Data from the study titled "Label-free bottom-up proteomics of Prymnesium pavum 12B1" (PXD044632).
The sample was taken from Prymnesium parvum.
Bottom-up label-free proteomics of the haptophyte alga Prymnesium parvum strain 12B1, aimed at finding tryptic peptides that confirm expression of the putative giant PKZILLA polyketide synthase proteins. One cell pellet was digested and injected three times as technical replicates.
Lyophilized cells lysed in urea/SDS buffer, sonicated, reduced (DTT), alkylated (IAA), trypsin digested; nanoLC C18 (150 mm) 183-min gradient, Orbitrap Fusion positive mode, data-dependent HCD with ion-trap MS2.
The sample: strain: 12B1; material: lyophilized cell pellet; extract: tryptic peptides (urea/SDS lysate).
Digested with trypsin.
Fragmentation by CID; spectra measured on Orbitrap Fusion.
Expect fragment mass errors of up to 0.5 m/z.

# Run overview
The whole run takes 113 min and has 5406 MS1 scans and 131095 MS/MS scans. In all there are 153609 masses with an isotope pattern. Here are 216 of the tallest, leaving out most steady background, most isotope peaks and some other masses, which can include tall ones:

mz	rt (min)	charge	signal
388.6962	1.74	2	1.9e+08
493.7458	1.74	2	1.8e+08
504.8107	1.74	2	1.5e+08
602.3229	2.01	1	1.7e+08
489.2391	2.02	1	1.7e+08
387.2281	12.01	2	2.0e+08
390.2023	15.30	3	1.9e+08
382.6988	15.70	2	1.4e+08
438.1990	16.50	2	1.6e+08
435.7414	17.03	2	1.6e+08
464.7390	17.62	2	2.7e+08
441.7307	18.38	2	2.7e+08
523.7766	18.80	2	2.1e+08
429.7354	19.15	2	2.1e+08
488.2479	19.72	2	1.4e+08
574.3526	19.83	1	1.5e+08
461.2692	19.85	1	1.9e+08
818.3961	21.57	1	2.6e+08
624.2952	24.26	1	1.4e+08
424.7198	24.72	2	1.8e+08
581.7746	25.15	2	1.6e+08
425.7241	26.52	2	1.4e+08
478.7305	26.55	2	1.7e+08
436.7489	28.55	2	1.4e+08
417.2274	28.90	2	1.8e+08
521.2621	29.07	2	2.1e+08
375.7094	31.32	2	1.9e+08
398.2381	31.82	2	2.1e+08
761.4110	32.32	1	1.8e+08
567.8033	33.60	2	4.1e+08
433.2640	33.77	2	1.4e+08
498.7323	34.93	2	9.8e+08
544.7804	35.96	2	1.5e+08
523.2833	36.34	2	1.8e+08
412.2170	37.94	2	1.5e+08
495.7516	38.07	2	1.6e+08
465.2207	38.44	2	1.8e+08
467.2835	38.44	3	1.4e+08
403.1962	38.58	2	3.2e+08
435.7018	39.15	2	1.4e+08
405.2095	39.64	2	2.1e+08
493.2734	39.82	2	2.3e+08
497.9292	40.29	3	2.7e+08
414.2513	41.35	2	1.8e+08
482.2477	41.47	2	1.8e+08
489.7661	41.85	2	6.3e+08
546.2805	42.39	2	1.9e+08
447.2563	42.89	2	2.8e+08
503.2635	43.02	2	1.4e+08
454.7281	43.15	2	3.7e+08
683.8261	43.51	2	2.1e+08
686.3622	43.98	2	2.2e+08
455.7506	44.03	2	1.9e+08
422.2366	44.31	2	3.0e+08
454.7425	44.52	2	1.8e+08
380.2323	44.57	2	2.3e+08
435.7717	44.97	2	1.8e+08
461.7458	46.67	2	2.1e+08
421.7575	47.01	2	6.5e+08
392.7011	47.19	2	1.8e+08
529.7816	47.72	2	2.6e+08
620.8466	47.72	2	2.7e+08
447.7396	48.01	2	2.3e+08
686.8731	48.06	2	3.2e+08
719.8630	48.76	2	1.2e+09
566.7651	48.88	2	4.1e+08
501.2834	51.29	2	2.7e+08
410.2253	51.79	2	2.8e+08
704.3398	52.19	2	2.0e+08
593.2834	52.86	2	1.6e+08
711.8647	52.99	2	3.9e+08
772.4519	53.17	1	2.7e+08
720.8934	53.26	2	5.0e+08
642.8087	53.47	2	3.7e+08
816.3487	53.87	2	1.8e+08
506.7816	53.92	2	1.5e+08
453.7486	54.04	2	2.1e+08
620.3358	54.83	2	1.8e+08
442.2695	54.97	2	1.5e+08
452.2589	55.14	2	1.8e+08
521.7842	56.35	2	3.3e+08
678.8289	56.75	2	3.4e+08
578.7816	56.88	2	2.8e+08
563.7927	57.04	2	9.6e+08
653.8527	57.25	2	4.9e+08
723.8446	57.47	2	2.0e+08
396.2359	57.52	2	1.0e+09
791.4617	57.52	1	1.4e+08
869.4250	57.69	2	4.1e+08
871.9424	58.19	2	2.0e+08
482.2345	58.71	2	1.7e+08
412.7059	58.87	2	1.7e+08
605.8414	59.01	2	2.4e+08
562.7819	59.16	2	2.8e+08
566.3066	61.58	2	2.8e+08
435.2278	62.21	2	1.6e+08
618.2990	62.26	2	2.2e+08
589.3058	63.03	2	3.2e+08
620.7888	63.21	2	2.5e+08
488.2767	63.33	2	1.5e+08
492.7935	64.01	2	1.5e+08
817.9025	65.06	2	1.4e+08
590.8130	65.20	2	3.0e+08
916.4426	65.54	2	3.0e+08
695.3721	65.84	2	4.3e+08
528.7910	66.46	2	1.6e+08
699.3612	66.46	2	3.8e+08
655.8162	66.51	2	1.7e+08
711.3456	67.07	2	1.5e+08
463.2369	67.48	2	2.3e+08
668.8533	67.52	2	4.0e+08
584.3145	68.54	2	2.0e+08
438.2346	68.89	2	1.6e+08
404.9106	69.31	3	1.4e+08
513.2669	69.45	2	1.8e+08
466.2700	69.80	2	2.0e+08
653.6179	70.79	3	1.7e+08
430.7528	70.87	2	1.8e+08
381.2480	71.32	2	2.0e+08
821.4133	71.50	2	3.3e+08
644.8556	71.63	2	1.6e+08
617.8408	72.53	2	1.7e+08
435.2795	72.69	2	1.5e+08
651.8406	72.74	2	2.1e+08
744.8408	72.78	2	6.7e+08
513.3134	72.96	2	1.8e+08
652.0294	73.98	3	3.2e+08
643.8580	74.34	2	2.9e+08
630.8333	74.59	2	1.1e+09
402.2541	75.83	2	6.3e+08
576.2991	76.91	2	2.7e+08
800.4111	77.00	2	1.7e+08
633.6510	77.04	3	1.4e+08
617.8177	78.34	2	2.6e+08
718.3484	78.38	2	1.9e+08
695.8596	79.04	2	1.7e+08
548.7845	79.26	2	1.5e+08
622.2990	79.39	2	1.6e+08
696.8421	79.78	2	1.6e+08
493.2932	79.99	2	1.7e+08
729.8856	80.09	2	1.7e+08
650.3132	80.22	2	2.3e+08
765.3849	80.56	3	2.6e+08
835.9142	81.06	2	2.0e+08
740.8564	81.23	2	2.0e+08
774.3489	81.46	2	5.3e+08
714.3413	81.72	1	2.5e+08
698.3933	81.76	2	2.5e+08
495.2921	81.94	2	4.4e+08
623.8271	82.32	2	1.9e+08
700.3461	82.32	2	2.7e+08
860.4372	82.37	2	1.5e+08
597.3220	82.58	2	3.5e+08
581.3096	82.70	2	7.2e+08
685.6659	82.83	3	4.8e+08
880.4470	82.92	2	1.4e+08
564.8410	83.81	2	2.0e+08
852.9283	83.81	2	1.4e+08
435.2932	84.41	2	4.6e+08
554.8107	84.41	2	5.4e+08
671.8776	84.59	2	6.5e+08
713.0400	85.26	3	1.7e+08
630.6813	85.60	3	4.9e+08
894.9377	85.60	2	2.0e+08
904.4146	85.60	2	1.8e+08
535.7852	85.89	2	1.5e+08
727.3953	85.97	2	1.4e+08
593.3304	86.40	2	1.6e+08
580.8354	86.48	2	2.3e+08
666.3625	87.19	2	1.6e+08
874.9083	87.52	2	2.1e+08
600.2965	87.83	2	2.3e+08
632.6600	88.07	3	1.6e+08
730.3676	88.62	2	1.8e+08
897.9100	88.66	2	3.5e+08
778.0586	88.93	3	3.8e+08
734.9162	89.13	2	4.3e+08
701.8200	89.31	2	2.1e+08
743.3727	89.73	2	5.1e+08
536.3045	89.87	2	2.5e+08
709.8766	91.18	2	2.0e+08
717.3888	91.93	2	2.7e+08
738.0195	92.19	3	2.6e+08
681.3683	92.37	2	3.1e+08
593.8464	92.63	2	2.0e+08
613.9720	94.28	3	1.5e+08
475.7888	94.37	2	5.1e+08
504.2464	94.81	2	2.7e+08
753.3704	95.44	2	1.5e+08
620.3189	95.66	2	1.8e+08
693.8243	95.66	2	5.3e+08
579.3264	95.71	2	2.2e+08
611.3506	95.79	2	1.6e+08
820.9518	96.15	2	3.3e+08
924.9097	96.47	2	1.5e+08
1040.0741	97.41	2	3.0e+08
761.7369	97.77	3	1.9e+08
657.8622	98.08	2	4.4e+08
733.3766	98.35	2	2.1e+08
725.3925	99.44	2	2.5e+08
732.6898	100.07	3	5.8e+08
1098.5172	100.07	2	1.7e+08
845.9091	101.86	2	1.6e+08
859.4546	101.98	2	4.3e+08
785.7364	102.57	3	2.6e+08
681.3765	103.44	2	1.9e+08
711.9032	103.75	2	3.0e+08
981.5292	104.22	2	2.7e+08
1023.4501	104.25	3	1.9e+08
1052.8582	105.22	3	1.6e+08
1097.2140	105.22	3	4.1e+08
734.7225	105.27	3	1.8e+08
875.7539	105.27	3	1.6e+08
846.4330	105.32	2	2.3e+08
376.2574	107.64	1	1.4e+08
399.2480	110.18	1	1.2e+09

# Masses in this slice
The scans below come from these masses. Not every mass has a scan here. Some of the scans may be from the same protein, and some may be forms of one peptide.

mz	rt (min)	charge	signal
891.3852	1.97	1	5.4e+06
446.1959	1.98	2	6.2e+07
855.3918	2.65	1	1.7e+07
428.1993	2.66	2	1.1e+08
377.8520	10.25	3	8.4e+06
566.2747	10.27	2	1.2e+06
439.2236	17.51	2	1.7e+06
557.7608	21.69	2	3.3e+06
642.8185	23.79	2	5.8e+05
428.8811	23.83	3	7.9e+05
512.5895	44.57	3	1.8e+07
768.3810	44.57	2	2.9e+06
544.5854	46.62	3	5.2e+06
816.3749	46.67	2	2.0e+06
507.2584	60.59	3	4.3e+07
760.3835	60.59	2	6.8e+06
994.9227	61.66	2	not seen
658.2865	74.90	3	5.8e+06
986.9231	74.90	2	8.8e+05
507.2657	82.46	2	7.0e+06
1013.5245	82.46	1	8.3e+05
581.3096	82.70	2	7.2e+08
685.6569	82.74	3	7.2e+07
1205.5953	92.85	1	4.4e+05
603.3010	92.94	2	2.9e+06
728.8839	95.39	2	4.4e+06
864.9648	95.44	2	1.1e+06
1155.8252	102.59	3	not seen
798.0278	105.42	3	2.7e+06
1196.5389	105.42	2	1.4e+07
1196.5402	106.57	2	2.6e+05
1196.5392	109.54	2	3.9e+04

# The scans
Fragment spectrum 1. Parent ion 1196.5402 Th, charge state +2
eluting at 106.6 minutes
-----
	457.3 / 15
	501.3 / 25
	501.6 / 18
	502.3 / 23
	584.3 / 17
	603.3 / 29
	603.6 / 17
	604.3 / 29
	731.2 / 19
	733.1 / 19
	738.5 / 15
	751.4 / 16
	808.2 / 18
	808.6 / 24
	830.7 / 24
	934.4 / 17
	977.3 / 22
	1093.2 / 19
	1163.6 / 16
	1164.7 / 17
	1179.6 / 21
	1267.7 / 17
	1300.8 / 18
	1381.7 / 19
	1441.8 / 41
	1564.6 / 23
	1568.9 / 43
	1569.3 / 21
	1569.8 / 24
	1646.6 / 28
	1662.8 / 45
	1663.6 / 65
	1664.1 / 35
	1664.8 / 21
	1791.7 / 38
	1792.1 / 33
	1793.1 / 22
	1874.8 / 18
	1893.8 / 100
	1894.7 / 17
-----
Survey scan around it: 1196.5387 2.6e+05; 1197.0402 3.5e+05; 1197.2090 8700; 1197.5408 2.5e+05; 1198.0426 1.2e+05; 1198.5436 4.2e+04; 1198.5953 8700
Candidate peptides:
* DITFNYASTDTADFVQTPTAN(+0.98)V	35%
* DITFNYASTDTADFVQ(+0.98)TPTANV	25%
Positional isomers that this scan does not fully resolve.
From: Ribulose bisphosphate carboxylase large chain (rbcL, Q9GFX2), if the peptide is right
Labelled peaks for the leading candidate:
603.3,y6
830.7,y8
977.3,y9
731.2,y7
1300.8,b12
808.2,b7-NH3
1163.6,y11

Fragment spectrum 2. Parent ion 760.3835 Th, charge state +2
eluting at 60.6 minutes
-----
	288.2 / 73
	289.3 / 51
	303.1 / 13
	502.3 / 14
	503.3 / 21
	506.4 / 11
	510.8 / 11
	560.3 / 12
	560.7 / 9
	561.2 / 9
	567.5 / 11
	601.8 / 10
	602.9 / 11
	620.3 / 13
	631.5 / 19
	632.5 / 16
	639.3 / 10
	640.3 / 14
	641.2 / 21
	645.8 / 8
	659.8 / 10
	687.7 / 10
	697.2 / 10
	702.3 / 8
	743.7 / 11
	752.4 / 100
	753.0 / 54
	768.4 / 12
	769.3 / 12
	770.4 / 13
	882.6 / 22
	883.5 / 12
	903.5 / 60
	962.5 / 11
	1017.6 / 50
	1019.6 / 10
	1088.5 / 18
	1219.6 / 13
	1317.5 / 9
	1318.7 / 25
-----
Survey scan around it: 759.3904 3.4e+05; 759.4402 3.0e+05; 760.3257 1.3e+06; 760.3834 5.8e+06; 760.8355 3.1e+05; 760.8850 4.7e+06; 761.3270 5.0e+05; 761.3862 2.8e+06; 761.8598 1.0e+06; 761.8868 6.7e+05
Candidate peptides:
* (+27.99)-MAGVDHIHAGTVVGK	80%
From: Ribulose bisphosphate carboxylase large chain (rbcL, Q9GFX2), if the peptide is right
Labelled peaks:
752.4,b7
288.2,b3
1017.6,b10
503.3,y5
631.5,y7
502.3,b5
303.1,y3
560.3,y6
768.4,y8
567.5,y11++
639.3,b6

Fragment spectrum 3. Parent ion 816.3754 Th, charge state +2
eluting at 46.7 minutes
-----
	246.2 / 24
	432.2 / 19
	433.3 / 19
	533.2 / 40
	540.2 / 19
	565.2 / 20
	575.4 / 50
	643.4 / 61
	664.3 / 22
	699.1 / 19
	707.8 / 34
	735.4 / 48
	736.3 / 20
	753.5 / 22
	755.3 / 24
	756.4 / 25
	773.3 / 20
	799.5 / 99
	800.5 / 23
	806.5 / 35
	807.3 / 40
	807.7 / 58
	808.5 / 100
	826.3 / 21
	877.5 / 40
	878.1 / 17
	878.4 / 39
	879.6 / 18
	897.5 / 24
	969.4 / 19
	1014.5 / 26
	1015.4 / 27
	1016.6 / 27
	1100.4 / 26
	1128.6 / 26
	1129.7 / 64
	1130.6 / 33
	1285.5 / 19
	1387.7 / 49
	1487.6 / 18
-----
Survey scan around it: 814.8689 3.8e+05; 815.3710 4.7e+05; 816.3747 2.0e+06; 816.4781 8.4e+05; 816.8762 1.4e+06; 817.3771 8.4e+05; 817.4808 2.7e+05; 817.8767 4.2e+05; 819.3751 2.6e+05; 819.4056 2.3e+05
Candidate peptides:
* SMEGVNHAAAMTGEVK	99%
From: Ribulose bisphosphate carboxylase large chain (rbcL, Q9GFX2)
Labelled peaks:
807.7,p-H2O++
735.4,y7
533.2,y5
877.5,y9
806.5,y8
707.8,y14++
1014.5,y10
1128.6,y11
897.5,b9
755.3,b7
246.2,y2
664.3,y6
826.3,b8
565.2,y11++
736.3,y7 iso1
773.3,y15++
432.2,y4

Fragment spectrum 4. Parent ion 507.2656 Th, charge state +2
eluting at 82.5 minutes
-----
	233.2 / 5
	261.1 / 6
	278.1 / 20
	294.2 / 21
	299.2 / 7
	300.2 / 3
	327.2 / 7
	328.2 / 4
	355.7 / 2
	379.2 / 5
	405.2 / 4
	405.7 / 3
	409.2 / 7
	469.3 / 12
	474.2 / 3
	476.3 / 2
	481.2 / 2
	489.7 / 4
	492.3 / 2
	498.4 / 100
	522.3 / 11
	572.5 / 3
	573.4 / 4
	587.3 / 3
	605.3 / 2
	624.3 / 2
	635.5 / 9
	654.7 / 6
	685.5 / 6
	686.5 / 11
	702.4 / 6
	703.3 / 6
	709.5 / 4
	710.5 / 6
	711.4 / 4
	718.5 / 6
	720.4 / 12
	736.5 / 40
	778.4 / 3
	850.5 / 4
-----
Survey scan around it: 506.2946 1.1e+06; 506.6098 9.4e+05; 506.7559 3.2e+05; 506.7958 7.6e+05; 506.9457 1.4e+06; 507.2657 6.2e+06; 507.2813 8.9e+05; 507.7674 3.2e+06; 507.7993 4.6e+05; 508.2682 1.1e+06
Candidate peptides:
* YNTLLDFK	99%
From: Ribulose bisphosphate carboxylase large chain (rbcL, Q9GFX2)
Labelled peaks:
498.4,p-H2O++
736.5,y6
294.2,y2
278.1,b2
720.4,b6
522.3,y4
635.5,y5
409.2,y3
703.3,b6-NH3
702.4,b6-H2O
718.5,y6-H2O
261.1,b2-NH3
379.2,b3
474.2,b4-H2O
587.3,b5-H2O
492.3,b4
605.3,b5

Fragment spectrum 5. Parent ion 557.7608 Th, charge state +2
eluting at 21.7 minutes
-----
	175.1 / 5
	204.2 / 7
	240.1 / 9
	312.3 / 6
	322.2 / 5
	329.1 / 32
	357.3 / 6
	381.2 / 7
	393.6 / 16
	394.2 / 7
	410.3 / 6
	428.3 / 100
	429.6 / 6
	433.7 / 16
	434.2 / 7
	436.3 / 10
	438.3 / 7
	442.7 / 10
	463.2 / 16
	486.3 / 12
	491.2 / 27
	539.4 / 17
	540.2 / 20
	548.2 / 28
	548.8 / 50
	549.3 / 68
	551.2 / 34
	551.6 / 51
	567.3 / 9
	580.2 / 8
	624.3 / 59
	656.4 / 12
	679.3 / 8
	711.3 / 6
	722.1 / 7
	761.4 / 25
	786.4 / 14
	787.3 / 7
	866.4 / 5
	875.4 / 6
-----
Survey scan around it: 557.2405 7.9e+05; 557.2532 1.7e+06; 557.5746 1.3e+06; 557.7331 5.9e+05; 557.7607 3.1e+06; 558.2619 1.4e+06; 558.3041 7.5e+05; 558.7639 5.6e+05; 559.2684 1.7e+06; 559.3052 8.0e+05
Candidate peptides:
* (-17.03)-QKNHGMNFR	99%
From: Ribulose bisphosphate carboxylase large chain (rbcL, Q9GFX2)
Labelled peaks:
624.3,y5
548.8,p-H2O++
548.2,b5
491.2,b4
761.4,y6
463.2,a4
436.3,y3
567.3,y4
240.1,b2
679.3,b6
438.3,y7++
381.2,y6++
875.4,y7
322.2,y2
175.1,y1

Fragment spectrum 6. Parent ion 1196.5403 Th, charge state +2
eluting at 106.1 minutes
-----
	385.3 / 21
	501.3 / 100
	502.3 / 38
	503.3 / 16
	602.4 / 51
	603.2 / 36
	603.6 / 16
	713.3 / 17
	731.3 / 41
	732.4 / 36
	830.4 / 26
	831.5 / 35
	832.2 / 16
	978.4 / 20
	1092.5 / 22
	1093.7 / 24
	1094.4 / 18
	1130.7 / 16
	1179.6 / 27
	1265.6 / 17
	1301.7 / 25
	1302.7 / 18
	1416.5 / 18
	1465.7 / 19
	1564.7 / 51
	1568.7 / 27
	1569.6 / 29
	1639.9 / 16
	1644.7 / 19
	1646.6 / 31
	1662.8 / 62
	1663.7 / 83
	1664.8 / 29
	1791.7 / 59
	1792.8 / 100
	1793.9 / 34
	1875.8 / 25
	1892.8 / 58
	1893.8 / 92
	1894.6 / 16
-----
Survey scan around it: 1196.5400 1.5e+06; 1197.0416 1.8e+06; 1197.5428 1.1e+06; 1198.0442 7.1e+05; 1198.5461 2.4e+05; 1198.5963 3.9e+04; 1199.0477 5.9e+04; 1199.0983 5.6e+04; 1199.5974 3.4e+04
Candidate peptides:
* DITFN(+0.98)YASTDTADFVQTPTANV	30%
* DITFNYASTDTADFVQTPTAN(+0.98)V	15%
* DITFNYASTDTADFVQ(+0.98)TPTANV	5%
Positional isomers that this scan does not fully resolve.
From: Ribulose bisphosphate carboxylase large chain (rbcL, Q9GFX2), if the peptide is right
Labelled peaks for the leading candidate:
501.3,y5
1662.8,b15
602.4,y6
502.3,y5 iso1
1301.7,b12
1644.7,b15-H2O
1416.5,b13
1302.7,b12 iso1
713.3,y7-NH3

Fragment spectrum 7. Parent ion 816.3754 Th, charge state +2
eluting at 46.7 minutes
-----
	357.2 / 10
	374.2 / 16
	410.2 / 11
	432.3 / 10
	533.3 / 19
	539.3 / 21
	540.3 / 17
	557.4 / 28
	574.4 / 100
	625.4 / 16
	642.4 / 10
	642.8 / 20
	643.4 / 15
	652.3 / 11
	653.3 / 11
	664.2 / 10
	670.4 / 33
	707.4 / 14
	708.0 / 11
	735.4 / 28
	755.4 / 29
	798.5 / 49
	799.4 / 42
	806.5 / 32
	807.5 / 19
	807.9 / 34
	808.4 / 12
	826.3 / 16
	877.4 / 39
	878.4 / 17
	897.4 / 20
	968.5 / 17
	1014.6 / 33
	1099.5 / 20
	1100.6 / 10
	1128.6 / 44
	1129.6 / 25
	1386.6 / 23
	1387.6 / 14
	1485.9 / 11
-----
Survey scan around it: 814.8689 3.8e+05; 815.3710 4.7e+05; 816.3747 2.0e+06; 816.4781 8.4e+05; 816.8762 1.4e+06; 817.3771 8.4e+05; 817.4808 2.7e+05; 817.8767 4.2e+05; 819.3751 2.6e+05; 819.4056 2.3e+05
Same precursor as scan 3 and at about the same time. The peaks in common include that scan's y5, y6, y7, y8, y9, y10, y11 and y14++.
Candidate peptides:
* SMEGVNHAAAMTGEVK	99%
From: Ribulose bisphosphate carboxylase large chain (rbcL, Q9GFX2)
Labelled peaks:
1128.6,y11
877.4,y9
1014.6,y10
806.5,y8
755.4,b7
735.4,y7
1129.6,y11 iso1
1386.6,b14
642.8,y13++
897.4,b9
1099.5,b11
533.3,y5
968.5,b10
878.4,y9 iso1
826.3,b8
1387.6,b14 iso1
707.4,y14++
1100.6,b11 iso1
432.3,y4
664.2,y6

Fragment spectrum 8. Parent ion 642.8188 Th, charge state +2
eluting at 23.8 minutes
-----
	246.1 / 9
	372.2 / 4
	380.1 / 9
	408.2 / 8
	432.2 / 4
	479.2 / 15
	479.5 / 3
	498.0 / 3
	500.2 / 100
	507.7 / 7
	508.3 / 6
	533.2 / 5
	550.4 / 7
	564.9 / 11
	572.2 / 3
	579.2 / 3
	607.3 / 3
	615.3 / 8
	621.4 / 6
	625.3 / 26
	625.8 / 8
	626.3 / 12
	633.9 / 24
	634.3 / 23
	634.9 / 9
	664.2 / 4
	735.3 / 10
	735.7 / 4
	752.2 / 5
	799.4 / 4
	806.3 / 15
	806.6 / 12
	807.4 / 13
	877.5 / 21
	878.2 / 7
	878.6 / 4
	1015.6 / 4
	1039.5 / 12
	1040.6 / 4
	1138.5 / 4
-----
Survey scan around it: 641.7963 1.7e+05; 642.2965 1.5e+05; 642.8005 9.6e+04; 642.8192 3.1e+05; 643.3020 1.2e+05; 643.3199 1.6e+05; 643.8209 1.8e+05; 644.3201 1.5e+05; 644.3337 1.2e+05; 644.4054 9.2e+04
Against scan 3, the neutral mass is about 347.11 Da lighter. Recurring here: scan 3's y2, y4, y6, y8, y9 and y11++. Moved by the same mass: scan 3's b7 to 408.2 (b4 here), b8 to 479.2 (b5 here), b9 to 550.4 (b6 here).
Candidate peptides:
* GVNHAAAMTGEVK	99%
From: Ribulose bisphosphate carboxylase large chain (rbcL, Q9GFX2)
Labelled peaks:
633.9,p-H2O++
877.5,y9
479.2,b5
806.3,y8
1039.5,b11
564.9,y11++
735.3,y7 or b8-NH3
246.1,y2
380.1,a4
408.2,b4
550.4,b6
507.7,y10++
621.4,b7
752.2,b8
1040.6,b11 iso1
1138.5,b12
664.2,y6
432.2,y4

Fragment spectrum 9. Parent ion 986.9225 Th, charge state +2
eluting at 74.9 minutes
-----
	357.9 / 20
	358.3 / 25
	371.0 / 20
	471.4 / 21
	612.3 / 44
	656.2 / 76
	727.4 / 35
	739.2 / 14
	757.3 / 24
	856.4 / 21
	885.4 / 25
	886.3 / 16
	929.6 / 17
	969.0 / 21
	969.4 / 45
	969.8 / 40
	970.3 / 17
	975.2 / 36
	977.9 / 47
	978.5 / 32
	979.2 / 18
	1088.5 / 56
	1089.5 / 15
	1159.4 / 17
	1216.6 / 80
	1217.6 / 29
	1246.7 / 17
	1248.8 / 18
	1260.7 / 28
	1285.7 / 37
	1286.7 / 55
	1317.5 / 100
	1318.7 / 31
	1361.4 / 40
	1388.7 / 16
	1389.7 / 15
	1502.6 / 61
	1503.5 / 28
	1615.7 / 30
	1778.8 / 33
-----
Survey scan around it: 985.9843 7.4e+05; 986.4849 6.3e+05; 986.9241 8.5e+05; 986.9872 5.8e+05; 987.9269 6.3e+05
Candidate peptides:
* GHYLNATAATMEDMYER	90%
From: Ribulose bisphosphate carboxylase large chain (rbcL, Q9GFX2)
Labelled peaks:
1317.5,y11
1216.6,y10
656.2,b6
1502.6,y13
977.9,p-H2O++
1778.8,y15
1318.7,y11 iso1
1615.7,y14
1217.6,y10 iso1
1260.7,b12
1503.5,y13 iso1
358.3,b3
757.3,b7
471.4,b4
1388.7,y12
1389.7,y12 iso1
739.2,b7-H2O

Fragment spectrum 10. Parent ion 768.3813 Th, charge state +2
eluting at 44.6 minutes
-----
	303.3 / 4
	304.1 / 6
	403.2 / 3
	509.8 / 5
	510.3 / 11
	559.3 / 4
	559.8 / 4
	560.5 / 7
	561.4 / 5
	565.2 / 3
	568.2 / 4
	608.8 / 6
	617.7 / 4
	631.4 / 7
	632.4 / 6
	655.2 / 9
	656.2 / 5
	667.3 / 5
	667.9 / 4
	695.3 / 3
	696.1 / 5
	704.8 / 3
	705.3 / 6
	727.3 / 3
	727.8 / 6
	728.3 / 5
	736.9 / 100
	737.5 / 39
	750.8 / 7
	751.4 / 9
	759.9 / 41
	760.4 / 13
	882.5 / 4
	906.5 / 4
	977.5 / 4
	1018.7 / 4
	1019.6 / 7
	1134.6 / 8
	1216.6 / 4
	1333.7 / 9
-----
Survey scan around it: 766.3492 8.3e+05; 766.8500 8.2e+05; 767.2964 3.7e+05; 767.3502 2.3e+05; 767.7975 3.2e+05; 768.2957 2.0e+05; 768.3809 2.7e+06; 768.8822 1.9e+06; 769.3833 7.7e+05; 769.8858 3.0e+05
Candidate peptides:
* (+27.99)-M(+15.99)AGVDHIHAGTVVGK	85%
From: Ribulose bisphosphate carboxylase large chain (rbcL, Q9GFX2)
Labelled peaks:
759.9,p-H2O++
751.4,y8-NH3 or b7-NH3
655.2,b6
1134.6,b11
560.5,y6
631.4,y7
304.1,b3
509.8,y10++
303.3,y3
1018.7,y10
403.2,b4

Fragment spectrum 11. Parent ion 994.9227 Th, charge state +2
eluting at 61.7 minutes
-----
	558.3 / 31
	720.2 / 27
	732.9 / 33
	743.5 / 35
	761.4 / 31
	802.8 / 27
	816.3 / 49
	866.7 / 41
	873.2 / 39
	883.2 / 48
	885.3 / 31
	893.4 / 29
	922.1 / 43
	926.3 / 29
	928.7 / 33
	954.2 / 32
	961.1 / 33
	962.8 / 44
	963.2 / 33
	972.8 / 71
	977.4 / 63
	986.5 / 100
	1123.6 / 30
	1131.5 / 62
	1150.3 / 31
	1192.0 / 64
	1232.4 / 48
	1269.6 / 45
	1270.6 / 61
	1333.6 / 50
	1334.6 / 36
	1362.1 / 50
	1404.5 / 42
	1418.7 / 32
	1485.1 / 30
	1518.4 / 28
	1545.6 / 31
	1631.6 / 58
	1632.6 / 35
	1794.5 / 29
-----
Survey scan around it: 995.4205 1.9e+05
Against scan 9, this peptide measures about 16.00 Da heavier. Shifted by that mass: scan 9's y10 to 1232.4, y11 to 1333.6, y12 to 1404.5, y13 to 1518.4, y14 to 1631.6.
Candidate peptides:
* GHYLNATAATMEDM(+15.99)YER	55%
* GHYLNATAATM(+15.99)EDMYER	45%
Positional isomers that this scan does not fully resolve.
From: Ribulose bisphosphate carboxylase large chain (rbcL, Q9GFX2)
Labelled peaks for the leading candidate:
1131.5,b11
1631.6,y14
1333.6,y11
816.3,y14++
1232.4,y10
1404.5,y12
1334.6,y11 iso1
1632.6,y14 iso1
1794.5,y15
1518.4,y13

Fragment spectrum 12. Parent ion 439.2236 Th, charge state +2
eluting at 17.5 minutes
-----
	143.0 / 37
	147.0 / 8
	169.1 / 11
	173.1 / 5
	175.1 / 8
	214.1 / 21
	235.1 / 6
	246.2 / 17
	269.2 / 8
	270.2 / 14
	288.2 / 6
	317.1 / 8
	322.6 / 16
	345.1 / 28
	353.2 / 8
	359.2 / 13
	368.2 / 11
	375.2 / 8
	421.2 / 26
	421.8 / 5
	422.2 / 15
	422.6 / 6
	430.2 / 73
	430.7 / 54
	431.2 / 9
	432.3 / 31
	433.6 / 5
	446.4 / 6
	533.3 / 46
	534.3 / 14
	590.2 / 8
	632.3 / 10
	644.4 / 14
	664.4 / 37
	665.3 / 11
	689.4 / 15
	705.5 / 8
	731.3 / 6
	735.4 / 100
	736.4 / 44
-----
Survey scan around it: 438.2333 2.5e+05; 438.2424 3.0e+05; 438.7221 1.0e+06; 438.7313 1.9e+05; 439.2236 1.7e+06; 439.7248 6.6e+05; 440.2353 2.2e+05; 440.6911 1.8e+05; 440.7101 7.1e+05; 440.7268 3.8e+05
Relative to scan 8, the neutral mass is about 407.19 Da lighter. Recurring here: scan 8's y2, y4 and y6. Shifted by that mass: that scan's b6 to 143.0 (b2 here), b7 to 214.1 (b3 here), b8 to 345.1 (b4 here), b11 to 632.3 (b7 here), b12 to 731.3 (b8 here).
Candidate peptides:
* AAAMTGEVK	99%
From: Ribulose bisphosphate carboxylase large chain (rbcL, Q9GFX2)
Labelled peaks:
735.4,y7
430.2,p-H2O++
533.3,y5
736.4,y7 iso1
143.0,b2
664.4,y6
432.3,y4
345.1,b4
214.1,b3
246.2,y2
534.3,y5 iso1
359.2,y7-H2O++
368.2,y7++
665.3,y6 iso1
632.3,b7
375.2,y3
317.1,a4
147.0,y1
731.3,b8
446.4,b5

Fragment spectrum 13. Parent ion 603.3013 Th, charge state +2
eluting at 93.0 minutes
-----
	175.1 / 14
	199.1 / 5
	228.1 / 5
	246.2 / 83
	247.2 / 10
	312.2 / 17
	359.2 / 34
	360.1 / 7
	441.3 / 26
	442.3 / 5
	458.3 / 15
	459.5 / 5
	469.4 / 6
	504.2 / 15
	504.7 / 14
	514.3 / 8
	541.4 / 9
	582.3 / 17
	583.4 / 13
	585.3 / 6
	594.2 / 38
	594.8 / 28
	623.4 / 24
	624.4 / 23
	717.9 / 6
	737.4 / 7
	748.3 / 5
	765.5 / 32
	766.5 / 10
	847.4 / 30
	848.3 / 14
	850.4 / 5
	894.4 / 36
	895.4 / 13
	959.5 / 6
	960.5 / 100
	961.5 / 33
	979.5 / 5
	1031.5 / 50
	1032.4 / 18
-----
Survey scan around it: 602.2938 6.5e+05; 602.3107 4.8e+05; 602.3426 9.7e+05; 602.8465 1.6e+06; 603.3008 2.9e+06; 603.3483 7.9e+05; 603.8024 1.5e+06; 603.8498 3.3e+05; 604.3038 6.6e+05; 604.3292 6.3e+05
Candidate peptides:
* (+27.99)-VALEC(+57.02)M(+15.99)VLAR	90%
From: Ribulose bisphosphate carboxylase large chain (rbcL, Q9GFX2)
Labelled peaks:
960.5,b8
246.2,y2
1031.5,b9
594.2,p-H2O++
894.4,y7
359.2,y3
961.5,b8 iso1
765.5,y6
847.4,b7
441.3,b4
1032.4,b9 iso1
312.2,b3
458.3,y4
504.2,y8++
175.1,y1
848.3,b7 iso1
895.4,y7 iso1
766.5,y6 iso1
360.1,y3 iso1
228.1,y2-H2O
442.3,b4 iso1
459.5,y4 iso1
199.1,b2

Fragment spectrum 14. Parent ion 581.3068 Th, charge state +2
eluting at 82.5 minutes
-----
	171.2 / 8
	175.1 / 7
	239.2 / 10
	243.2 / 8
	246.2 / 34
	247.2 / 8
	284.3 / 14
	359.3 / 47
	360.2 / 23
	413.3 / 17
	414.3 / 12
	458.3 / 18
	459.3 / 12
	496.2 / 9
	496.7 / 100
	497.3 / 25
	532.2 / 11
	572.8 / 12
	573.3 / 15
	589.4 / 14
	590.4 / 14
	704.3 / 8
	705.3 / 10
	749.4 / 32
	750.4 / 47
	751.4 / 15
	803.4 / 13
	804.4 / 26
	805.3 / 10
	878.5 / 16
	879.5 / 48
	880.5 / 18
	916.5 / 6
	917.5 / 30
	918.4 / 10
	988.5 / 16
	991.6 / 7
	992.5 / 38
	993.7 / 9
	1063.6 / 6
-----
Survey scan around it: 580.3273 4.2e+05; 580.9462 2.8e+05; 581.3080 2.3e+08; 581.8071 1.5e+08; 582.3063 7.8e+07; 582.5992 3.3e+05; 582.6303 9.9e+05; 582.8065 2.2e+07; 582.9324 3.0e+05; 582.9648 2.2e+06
Against scan 13, the neutral mass is about 43.99 Da lighter. Recurring here: that scan's y1, y2, y3 and y4. Moved by the same mass: that scan's b7 to 803.4, b8 to 916.5.
Candidate peptides:
* VALEC(+57.02)MVLAR	99%
From: Ribulose bisphosphate carboxylase large chain (rbcL, Q9GFX2)
Labelled peaks:
496.7,y8++
359.3,y3
246.2,y2
749.4,y6
458.3,y4
413.3,b4
878.5,y7
573.3,b5
284.3,b3
589.4,y5
803.4,b7
704.3,b6
171.2,b2
175.1,y1
991.6,y8
916.5,b8

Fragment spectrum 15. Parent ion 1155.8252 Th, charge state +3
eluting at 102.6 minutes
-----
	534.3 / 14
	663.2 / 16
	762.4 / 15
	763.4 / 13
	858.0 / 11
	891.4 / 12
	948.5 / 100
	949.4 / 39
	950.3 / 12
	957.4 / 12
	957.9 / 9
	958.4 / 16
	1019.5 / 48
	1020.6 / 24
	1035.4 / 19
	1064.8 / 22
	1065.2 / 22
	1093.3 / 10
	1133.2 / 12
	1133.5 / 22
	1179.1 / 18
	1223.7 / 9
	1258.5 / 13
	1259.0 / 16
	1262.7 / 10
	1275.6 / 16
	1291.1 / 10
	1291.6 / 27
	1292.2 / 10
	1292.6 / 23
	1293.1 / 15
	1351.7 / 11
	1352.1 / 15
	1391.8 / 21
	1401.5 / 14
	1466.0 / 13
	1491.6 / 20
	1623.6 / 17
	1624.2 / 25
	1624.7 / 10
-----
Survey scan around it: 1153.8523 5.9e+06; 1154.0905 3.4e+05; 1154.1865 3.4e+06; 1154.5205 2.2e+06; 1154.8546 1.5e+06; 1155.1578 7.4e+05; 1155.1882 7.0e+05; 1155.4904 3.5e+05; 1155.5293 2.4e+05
Candidate peptides:
* PADEGKEETPLMEEEEEEEELAGEVESGGDAK selected as M+3	90%
From: Methionine aminopeptidase 2 (AB1Y20_006615, A0AB34J162)
Labelled peaks:
948.5,y10
1019.5,y11
949.4,y10 iso1
1020.6,y11 iso1
1391.8,b25-H2O++
1623.6,b30++
663.2,y7
762.4,y8
534.3,y6
1258.5,b22++
891.4,y9
957.4,b9

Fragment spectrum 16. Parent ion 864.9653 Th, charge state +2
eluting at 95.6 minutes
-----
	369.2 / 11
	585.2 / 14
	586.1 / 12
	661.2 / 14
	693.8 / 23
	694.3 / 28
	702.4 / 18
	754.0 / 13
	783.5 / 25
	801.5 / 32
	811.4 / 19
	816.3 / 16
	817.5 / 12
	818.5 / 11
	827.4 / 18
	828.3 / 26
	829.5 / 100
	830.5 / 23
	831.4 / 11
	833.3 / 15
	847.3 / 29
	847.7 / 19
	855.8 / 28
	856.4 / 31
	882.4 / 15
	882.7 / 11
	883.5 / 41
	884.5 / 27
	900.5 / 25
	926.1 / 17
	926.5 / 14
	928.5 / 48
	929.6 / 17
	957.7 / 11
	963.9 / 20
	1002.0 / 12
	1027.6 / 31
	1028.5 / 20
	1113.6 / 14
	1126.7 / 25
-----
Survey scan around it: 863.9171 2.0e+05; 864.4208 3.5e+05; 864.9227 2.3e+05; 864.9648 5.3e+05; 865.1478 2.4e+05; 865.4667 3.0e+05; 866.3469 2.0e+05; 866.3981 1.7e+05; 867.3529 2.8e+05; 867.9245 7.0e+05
Candidate peptides:
* VGMDSLVVVPISQASAR	90%
From: RNA helicase (AB1Y20_003379, A0AB34JER9)
Labelled peaks:
829.5,y8
928.5,y9
801.5,b8
856.4,p-H2O++
1027.6,y10
900.5,b9
1126.7,y11
783.5,b8-H2O
830.5,y8 iso1
1028.5,y10 iso1
702.4,b7
929.6,y9 iso1
585.2,b6-H2O

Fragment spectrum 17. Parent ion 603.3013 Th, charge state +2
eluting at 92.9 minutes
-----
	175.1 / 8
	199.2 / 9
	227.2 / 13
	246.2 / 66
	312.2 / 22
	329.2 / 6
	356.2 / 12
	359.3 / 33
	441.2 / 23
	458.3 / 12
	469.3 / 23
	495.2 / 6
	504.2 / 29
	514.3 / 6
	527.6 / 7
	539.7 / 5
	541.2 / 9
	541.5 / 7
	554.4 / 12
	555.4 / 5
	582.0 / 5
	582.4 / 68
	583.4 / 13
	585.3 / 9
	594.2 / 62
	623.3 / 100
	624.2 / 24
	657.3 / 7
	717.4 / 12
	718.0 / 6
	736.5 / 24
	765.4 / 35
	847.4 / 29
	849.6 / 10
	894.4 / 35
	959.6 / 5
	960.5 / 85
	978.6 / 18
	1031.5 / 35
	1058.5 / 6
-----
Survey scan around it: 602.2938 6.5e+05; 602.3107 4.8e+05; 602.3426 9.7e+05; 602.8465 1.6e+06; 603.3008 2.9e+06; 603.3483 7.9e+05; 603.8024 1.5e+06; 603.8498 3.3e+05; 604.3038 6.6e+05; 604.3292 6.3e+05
Same precursor as scan 13 and at about the same time. Recurring here: scan 13's b9, y1, y2, y3, y4, y6, y7 and y8++.
Candidate peptides:
* (+27.99)-VALEC(+57.02)M(+15.99)VLAR	90%
From: Ribulose bisphosphate carboxylase large chain (rbcL, Q9GFX2)
Labelled peaks:
960.5,b8
246.2,y2
594.2,p-H2O++
765.4,y6
1031.5,b9
894.4,y7
359.3,y3
504.2,y8++
847.4,b7
441.2,b4
312.2,b3
458.3,y4
199.2,b2
175.1,y1
495.2,y8-H2O++
539.7,y9++

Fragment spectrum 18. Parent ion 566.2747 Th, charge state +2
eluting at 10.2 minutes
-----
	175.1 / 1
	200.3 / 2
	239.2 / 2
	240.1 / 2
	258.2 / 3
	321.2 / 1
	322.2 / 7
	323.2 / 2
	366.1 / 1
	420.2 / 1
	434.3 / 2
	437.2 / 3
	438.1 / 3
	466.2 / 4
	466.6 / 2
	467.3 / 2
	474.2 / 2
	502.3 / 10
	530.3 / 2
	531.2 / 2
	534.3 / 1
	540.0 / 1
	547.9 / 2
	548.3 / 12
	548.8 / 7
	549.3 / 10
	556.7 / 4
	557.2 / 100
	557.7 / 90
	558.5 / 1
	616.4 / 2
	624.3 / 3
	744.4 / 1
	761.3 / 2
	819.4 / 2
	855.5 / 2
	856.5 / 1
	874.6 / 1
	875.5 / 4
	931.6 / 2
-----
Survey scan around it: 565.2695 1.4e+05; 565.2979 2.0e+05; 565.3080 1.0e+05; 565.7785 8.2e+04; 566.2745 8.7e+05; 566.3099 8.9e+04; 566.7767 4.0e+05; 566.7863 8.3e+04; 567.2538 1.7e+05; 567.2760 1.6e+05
Against scan 5, this peptide measures about 17.03 Da heavier. The peaks in common include scan 5's y2, y5 and y7.
Candidate peptides:
* QKNHGMNFR	99%
From: Ribulose bisphosphate carboxylase large chain (rbcL, Q9GFX2)
Labelled peaks:
557.2,p-H2O++
548.3,b5-NH3
502.3,y8++
322.2,y2
875.5,y7
624.3,y5

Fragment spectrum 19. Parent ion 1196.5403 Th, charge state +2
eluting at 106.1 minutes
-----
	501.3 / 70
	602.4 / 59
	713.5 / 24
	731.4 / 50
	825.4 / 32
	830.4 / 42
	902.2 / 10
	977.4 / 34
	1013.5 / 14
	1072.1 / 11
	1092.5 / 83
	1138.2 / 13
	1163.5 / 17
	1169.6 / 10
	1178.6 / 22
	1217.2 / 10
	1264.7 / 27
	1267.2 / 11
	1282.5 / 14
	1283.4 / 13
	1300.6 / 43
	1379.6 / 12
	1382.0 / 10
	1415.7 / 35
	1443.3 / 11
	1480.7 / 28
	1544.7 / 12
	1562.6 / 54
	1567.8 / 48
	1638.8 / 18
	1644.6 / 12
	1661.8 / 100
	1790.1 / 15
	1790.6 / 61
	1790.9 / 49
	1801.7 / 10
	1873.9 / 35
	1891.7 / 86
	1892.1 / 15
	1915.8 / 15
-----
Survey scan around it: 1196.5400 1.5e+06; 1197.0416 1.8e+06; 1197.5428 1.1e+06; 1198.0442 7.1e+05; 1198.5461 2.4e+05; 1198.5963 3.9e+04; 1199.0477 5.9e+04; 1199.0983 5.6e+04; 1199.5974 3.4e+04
Candidate peptides:
* DITFNYASTDTADFVQ(+0.98)TPTANV	99%
From: Ribulose bisphosphate carboxylase large chain (rbcL, Q9GFX2)
Labelled peaks:
1661.8,b15
1891.7,b17
1092.5,y10
501.3,y5
1790.6,b16
602.4,y6
1562.6,b14
731.4,y7
1567.8,y15
1300.6,b12
830.4,y8
1415.7,b13
1873.9,b17-H2O
977.4,y9
825.4,b7
1480.7,y14
1264.7,y12
713.5,y7-H2O
1638.8,y16
1163.5,y11
1915.8,y18
1013.5,b9
1282.5,b12-H2O
1283.4,b12-H2O iso1
1379.6,y13
1544.7,b14-H2O
1644.6,b15-NH3
1801.7,y17

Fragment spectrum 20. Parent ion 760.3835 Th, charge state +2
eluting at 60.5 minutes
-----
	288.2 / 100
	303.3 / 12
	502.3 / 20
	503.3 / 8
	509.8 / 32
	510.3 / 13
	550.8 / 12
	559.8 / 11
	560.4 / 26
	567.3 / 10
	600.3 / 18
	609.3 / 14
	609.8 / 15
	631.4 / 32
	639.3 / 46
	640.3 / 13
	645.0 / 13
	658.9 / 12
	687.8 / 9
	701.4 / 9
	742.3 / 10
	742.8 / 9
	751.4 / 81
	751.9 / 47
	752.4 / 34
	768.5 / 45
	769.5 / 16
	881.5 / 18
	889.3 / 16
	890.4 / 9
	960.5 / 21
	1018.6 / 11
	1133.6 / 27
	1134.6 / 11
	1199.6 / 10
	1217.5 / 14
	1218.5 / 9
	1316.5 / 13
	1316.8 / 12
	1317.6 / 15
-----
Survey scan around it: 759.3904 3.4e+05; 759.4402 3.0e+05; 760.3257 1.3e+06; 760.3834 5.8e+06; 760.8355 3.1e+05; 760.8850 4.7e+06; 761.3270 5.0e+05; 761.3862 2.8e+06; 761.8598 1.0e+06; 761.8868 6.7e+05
Compared with scan 10, this peptide measures about 16.00 Da lighter. The peaks in common include that scan's y3, y6, y7, y10 and y10++. Moved by the same mass: that scan's b3 to 288.2, b6 to 639.3.
Candidate peptides:
* (+27.99)-MAGVDHIHAGTVVGK	90%
From: Ribulose bisphosphate carboxylase large chain (rbcL, Q9GFX2)
Labelled peaks:
288.2,b3
751.4,p-H2O++
639.3,b6
768.5,y8
631.4,y7
509.8,y10++
1133.6,y11
560.4,y6
960.5,b9
502.3,b5
881.5,y9
889.3,b8
769.5,y8 iso1
1217.5,b12
609.3,b12++
640.3,b6 iso1
1316.5,b13
303.3,y3
658.9,b13++
1134.6,y11 iso1
1018.6,y10
559.8,b11++
1199.6,b12-H2O
567.3,y11++
890.4,b8 iso1
1218.5,b12 iso1

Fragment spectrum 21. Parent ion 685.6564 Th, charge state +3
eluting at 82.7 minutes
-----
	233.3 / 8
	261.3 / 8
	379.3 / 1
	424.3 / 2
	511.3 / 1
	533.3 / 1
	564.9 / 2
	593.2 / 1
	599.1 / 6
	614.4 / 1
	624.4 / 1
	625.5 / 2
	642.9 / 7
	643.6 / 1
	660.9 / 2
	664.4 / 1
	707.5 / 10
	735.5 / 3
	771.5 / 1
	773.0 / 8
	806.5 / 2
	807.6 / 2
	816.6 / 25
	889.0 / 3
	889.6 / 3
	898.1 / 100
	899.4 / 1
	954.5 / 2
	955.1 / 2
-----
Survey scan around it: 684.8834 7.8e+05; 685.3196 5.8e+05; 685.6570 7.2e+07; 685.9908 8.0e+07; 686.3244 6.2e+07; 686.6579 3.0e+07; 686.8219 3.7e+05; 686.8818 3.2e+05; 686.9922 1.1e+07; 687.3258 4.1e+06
Relative to scan 3, the neutral mass is about 423.21 Da heavier. The peaks in common include that scan's y7, y11++, y14++ and y15++.
Candidate peptides:
* FLYSMEGVNHAAAMTGEVK	99%
From: Ribulose bisphosphate carboxylase large chain (rbcL, Q9GFX2)
Labelled peaks:
898.1,y17++
816.6,y16++
707.5,y14++
773.0,y15++
233.3,a2
261.3,b2
642.9,y13++
599.1,y17+++
889.0,y17-H2O++
735.5,y7
424.3,b3
564.9,y11++
771.5,b6

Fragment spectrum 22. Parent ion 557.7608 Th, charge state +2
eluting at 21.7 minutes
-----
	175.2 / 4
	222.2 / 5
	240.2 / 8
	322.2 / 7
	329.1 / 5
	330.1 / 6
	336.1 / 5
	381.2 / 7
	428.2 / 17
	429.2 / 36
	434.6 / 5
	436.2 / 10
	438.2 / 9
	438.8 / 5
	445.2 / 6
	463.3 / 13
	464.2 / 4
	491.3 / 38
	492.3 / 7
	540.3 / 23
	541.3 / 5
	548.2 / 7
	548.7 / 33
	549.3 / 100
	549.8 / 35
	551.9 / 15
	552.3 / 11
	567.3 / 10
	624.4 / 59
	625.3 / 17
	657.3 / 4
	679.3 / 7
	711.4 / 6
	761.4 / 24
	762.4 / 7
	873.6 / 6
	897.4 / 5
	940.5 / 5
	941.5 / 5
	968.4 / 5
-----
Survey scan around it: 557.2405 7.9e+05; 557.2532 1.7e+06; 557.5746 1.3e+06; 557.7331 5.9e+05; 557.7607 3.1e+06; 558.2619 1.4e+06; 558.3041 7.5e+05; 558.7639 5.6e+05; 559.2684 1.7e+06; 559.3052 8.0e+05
Same precursor as scan 5 and at about the same time. Recurring here: scan 5's y1, y2, y3, y4, y5, y6, y6++ and y7++.
Candidate peptides:
* (-17.03)-QKNHGMNFR	99%
From: Ribulose bisphosphate carboxylase large chain (rbcL, Q9GFX2)
Labelled peaks:
624.4,y5
491.3,b4
549.8,p-NH3++
548.7,p-H2O++
761.4,y6
625.3,y5 iso1
463.3,a4
436.2,y3
567.3,y4
438.2,y7++
240.2,b2
492.3,b4 iso1
679.3,b6
322.2,y2
381.2,y6++
762.4,y6 iso1
548.2,b5
336.1,b3-H2O
222.2,b2-H2O
940.5,b8
175.2,y1

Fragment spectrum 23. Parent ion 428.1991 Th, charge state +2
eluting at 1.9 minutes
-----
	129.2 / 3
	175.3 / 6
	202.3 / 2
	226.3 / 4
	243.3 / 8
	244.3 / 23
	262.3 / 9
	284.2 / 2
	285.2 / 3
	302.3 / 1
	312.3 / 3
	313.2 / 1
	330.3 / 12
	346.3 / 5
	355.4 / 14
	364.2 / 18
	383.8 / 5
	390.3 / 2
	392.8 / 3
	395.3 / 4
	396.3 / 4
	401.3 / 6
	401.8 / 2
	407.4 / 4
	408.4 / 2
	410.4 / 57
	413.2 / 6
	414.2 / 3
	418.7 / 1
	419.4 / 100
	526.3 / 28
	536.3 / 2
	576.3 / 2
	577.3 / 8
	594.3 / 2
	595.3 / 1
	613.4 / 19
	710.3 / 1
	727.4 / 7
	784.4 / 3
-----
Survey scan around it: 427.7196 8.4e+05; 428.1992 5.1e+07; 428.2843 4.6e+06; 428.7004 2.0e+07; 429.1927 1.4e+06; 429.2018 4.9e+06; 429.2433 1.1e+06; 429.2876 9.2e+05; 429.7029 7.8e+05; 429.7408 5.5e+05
Candidate peptides:
* AGNSTYSR	99%
From: Ribulose bisphosphate carboxylase large chain (rbcL, Q9GFX2)
Labelled peaks:
419.4,p-H2O++
526.3,y4
244.3,y2-H2O
613.4,y5
364.2,y6++
355.4,y6-H2O++
330.3,b4
262.3,y2
243.3,b3
577.3,b6-NH3
727.4,y6
175.3,y1
413.2,b5-H2O
383.8,y7-H2O++
407.4,y3-H2O
226.3,b3-NH3
312.3,b4-H2O
129.2,b2
392.8,y7++
784.4,y7

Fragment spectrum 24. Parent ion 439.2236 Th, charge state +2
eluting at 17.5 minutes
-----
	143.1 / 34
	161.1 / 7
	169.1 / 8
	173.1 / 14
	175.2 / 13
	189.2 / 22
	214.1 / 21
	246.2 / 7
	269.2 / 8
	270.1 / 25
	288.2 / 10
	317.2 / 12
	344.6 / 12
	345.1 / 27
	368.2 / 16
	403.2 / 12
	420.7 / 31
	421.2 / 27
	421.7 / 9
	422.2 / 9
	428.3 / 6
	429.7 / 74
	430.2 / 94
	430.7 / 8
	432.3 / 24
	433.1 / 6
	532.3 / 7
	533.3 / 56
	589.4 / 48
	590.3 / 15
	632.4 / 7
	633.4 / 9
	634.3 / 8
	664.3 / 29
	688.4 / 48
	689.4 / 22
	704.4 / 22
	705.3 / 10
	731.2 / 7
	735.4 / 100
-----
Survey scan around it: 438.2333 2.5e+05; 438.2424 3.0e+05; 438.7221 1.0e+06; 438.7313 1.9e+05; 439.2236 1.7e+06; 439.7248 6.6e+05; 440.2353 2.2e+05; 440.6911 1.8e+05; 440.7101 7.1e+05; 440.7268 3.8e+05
The same precursor as scan 12 and at about the same time. Recurring here: scan 12's b4, b7, y2, y4, y5, y6, y7 and y7++.
Candidate peptides:
* AAAMTGEVK	99%
From: Ribulose bisphosphate carboxylase large chain (rbcL, Q9GFX2)
Labelled peaks:
735.4,y7
430.2,p-H2O++
533.3,y5
143.1,b2
664.3,y6
345.1,b4
432.3,y4
214.1,b3
368.2,y7++
317.2,a4
246.2,y2
632.4,b7
428.3,b5-H2O

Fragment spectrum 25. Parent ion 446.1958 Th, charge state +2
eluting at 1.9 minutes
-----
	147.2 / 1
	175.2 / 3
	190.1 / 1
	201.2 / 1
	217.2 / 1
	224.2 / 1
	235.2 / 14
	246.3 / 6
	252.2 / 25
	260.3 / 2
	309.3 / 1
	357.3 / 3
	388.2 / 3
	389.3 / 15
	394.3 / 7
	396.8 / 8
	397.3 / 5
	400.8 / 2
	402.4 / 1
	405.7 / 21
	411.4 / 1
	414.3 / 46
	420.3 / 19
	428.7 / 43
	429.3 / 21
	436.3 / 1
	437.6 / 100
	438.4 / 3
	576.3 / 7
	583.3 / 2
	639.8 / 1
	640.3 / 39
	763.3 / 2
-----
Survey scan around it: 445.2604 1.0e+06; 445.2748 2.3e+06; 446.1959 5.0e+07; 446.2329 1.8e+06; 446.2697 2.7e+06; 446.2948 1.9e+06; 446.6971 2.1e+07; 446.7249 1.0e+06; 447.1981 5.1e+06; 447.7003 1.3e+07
Candidate peptides:
* NHGM(+15.99)NFR	99%
From: Ribulose bisphosphate carboxylase large chain (rbcL, Q9GFX2)
Labelled peaks:
437.6,p-H2O++
640.3,y5
252.2,b2
389.3,y6++
235.2,b2-NH3
175.2,y1
583.3,y4
436.3,y3
224.2,a2

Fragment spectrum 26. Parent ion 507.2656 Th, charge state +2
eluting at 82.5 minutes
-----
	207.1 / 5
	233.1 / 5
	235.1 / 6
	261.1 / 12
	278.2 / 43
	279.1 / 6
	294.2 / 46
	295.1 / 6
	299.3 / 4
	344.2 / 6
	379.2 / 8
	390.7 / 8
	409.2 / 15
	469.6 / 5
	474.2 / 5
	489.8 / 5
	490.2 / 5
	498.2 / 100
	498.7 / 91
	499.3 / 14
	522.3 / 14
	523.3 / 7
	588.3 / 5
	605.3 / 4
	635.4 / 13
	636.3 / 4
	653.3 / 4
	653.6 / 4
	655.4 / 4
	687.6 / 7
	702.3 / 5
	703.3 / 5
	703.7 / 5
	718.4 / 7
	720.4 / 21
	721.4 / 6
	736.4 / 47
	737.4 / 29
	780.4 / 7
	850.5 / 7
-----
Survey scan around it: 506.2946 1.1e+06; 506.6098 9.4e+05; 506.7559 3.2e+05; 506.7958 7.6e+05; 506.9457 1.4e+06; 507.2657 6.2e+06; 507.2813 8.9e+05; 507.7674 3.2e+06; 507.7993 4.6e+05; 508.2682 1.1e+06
The same precursor as scan 4 and at about the same time. The peaks in common include that scan's b3, b5, b6, y2, y3, y4, y5 and y6.
Candidate peptides:
* YNTLLDFK	99%
From: Ribulose bisphosphate carboxylase large chain (rbcL, Q9GFX2)
Labelled peaks:
498.2,p-H2O++
736.4,y6
294.2,y2
278.2,b2
737.4,y6 iso1
720.4,b6
409.2,y3
522.3,y4
635.4,y5
261.1,b2-NH3
379.2,b3
850.5,y7
718.4,y6-H2O
721.4,b6 iso1
702.3,b6-H2O
474.2,b4-H2O
588.3,b5-NH3
605.3,b5
636.3,y5 iso1

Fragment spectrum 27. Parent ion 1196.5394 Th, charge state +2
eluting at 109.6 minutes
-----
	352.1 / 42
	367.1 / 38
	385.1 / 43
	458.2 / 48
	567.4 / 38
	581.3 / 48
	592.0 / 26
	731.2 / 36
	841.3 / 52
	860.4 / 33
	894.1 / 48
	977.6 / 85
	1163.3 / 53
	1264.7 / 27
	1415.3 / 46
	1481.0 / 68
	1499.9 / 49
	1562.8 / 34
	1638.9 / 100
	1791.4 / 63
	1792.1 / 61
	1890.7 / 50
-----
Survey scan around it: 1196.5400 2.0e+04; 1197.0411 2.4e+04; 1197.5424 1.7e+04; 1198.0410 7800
Same precursor as scan 19, but 4 min later. A modification may sit on another residue here, which would move the fragments between the two sites. Recurring here: that scan's b14, y7, y9, y11, y12, y14 and y16.
Candidate peptides:
* DITFNYASTDTADFVQTPTAN(+0.98)V	80%
From: Ribulose bisphosphate carboxylase large chain (rbcL, Q9GFX2), if the peptide is right
Labelled peaks:
1638.9,y16
977.6,y9
1481.0,y14
1163.3,y11
1890.7,b17
731.2,y7
1562.8,b14
1264.7,y12

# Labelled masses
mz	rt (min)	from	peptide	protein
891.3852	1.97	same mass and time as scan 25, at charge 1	NHGM(+15.99)NFR	rbcL
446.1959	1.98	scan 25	NHGM(+15.99)NFR	rbcL
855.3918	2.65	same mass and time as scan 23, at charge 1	AGNSTYSR	rbcL
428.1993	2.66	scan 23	AGNSTYSR	rbcL
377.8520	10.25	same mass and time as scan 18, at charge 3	QKNHGMNFR	rbcL
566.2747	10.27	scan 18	QKNHGMNFR	rbcL
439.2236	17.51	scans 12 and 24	AAAMTGEVK	rbcL
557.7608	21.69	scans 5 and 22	(-17.03)-QKNHGMNFR	rbcL
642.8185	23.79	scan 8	GVNHAAAMTGEVK	rbcL
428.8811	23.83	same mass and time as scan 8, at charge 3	GVNHAAAMTGEVK	rbcL
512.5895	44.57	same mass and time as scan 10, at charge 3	(+27.99)-M(+15.99)AGVDHIHAGTVVGK	rbcL
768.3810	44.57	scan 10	(+27.99)-M(+15.99)AGVDHIHAGTVVGK	rbcL
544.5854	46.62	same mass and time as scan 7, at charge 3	SMEGVNHAAAMTGEVK	rbcL
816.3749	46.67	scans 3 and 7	SMEGVNHAAAMTGEVK	rbcL
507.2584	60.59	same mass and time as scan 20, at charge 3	(+27.99)-MAGVDHIHAGTVVGK	rbcL
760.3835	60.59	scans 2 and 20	(+27.99)-MAGVDHIHAGTVVGK	rbcL
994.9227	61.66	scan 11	GHYLNATAATMEDM(+15.99)YER (site uncertain)	rbcL
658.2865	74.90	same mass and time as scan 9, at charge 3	GHYLNATAATMEDMYER	rbcL
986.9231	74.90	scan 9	GHYLNATAATMEDMYER	rbcL
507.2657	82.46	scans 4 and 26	YNTLLDFK	rbcL
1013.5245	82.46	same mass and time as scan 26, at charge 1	YNTLLDFK	rbcL
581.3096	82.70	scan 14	VALEC(+57.02)MVLAR	rbcL
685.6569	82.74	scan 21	FLYSMEGVNHAAAMTGEVK	rbcL
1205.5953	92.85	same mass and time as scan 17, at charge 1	(+27.99)-VALEC(+57.02)M(+15.99)VLAR	rbcL
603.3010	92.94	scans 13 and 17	(+27.99)-VALEC(+57.02)M(+15.99)VLAR	rbcL
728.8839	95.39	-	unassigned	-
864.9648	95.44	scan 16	VGMDSLVVVPISQASAR	RNA helicase (A0AB34JER9)
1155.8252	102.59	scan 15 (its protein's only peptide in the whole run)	PADEGKEETPLMEEEEEEEELAGEVESGGDAK selected as M+3	Methionine aminopeptidase 2 (A0AB34J162) (rests on one peptide)
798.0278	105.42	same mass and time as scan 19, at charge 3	DITFNYASTDTADFVQ(+0.98)TPTANV	rbcL
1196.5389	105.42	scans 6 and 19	DITFNYASTDTADFVQ(+0.98)TPTANV	rbcL
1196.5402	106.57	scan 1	DITFNYASTDTADFVQTPTAN(+0.98)V (only a guess)	rbcL, if the peptide is right
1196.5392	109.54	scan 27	DITFNYASTDTADFVQTPTAN(+0.98)V (uncertain)	rbcL, if the peptide is right

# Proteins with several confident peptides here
- Scans 3, 4, 5, 7, 8, 9, 10, 11, 12, 13, 14, 17, 18, 19, 20, 21, 22, 23, 24, 25 and 26: 12 peptides of Ribulose bisphosphate carboxylase large chain (rbcL, Q9GFX2). These scans cover residues 193-228, 270-286, 294-308, 320-327, 396-405 and 438-459 of its 459 residues. Scans 1, 2, 6 and 27 may belong here too.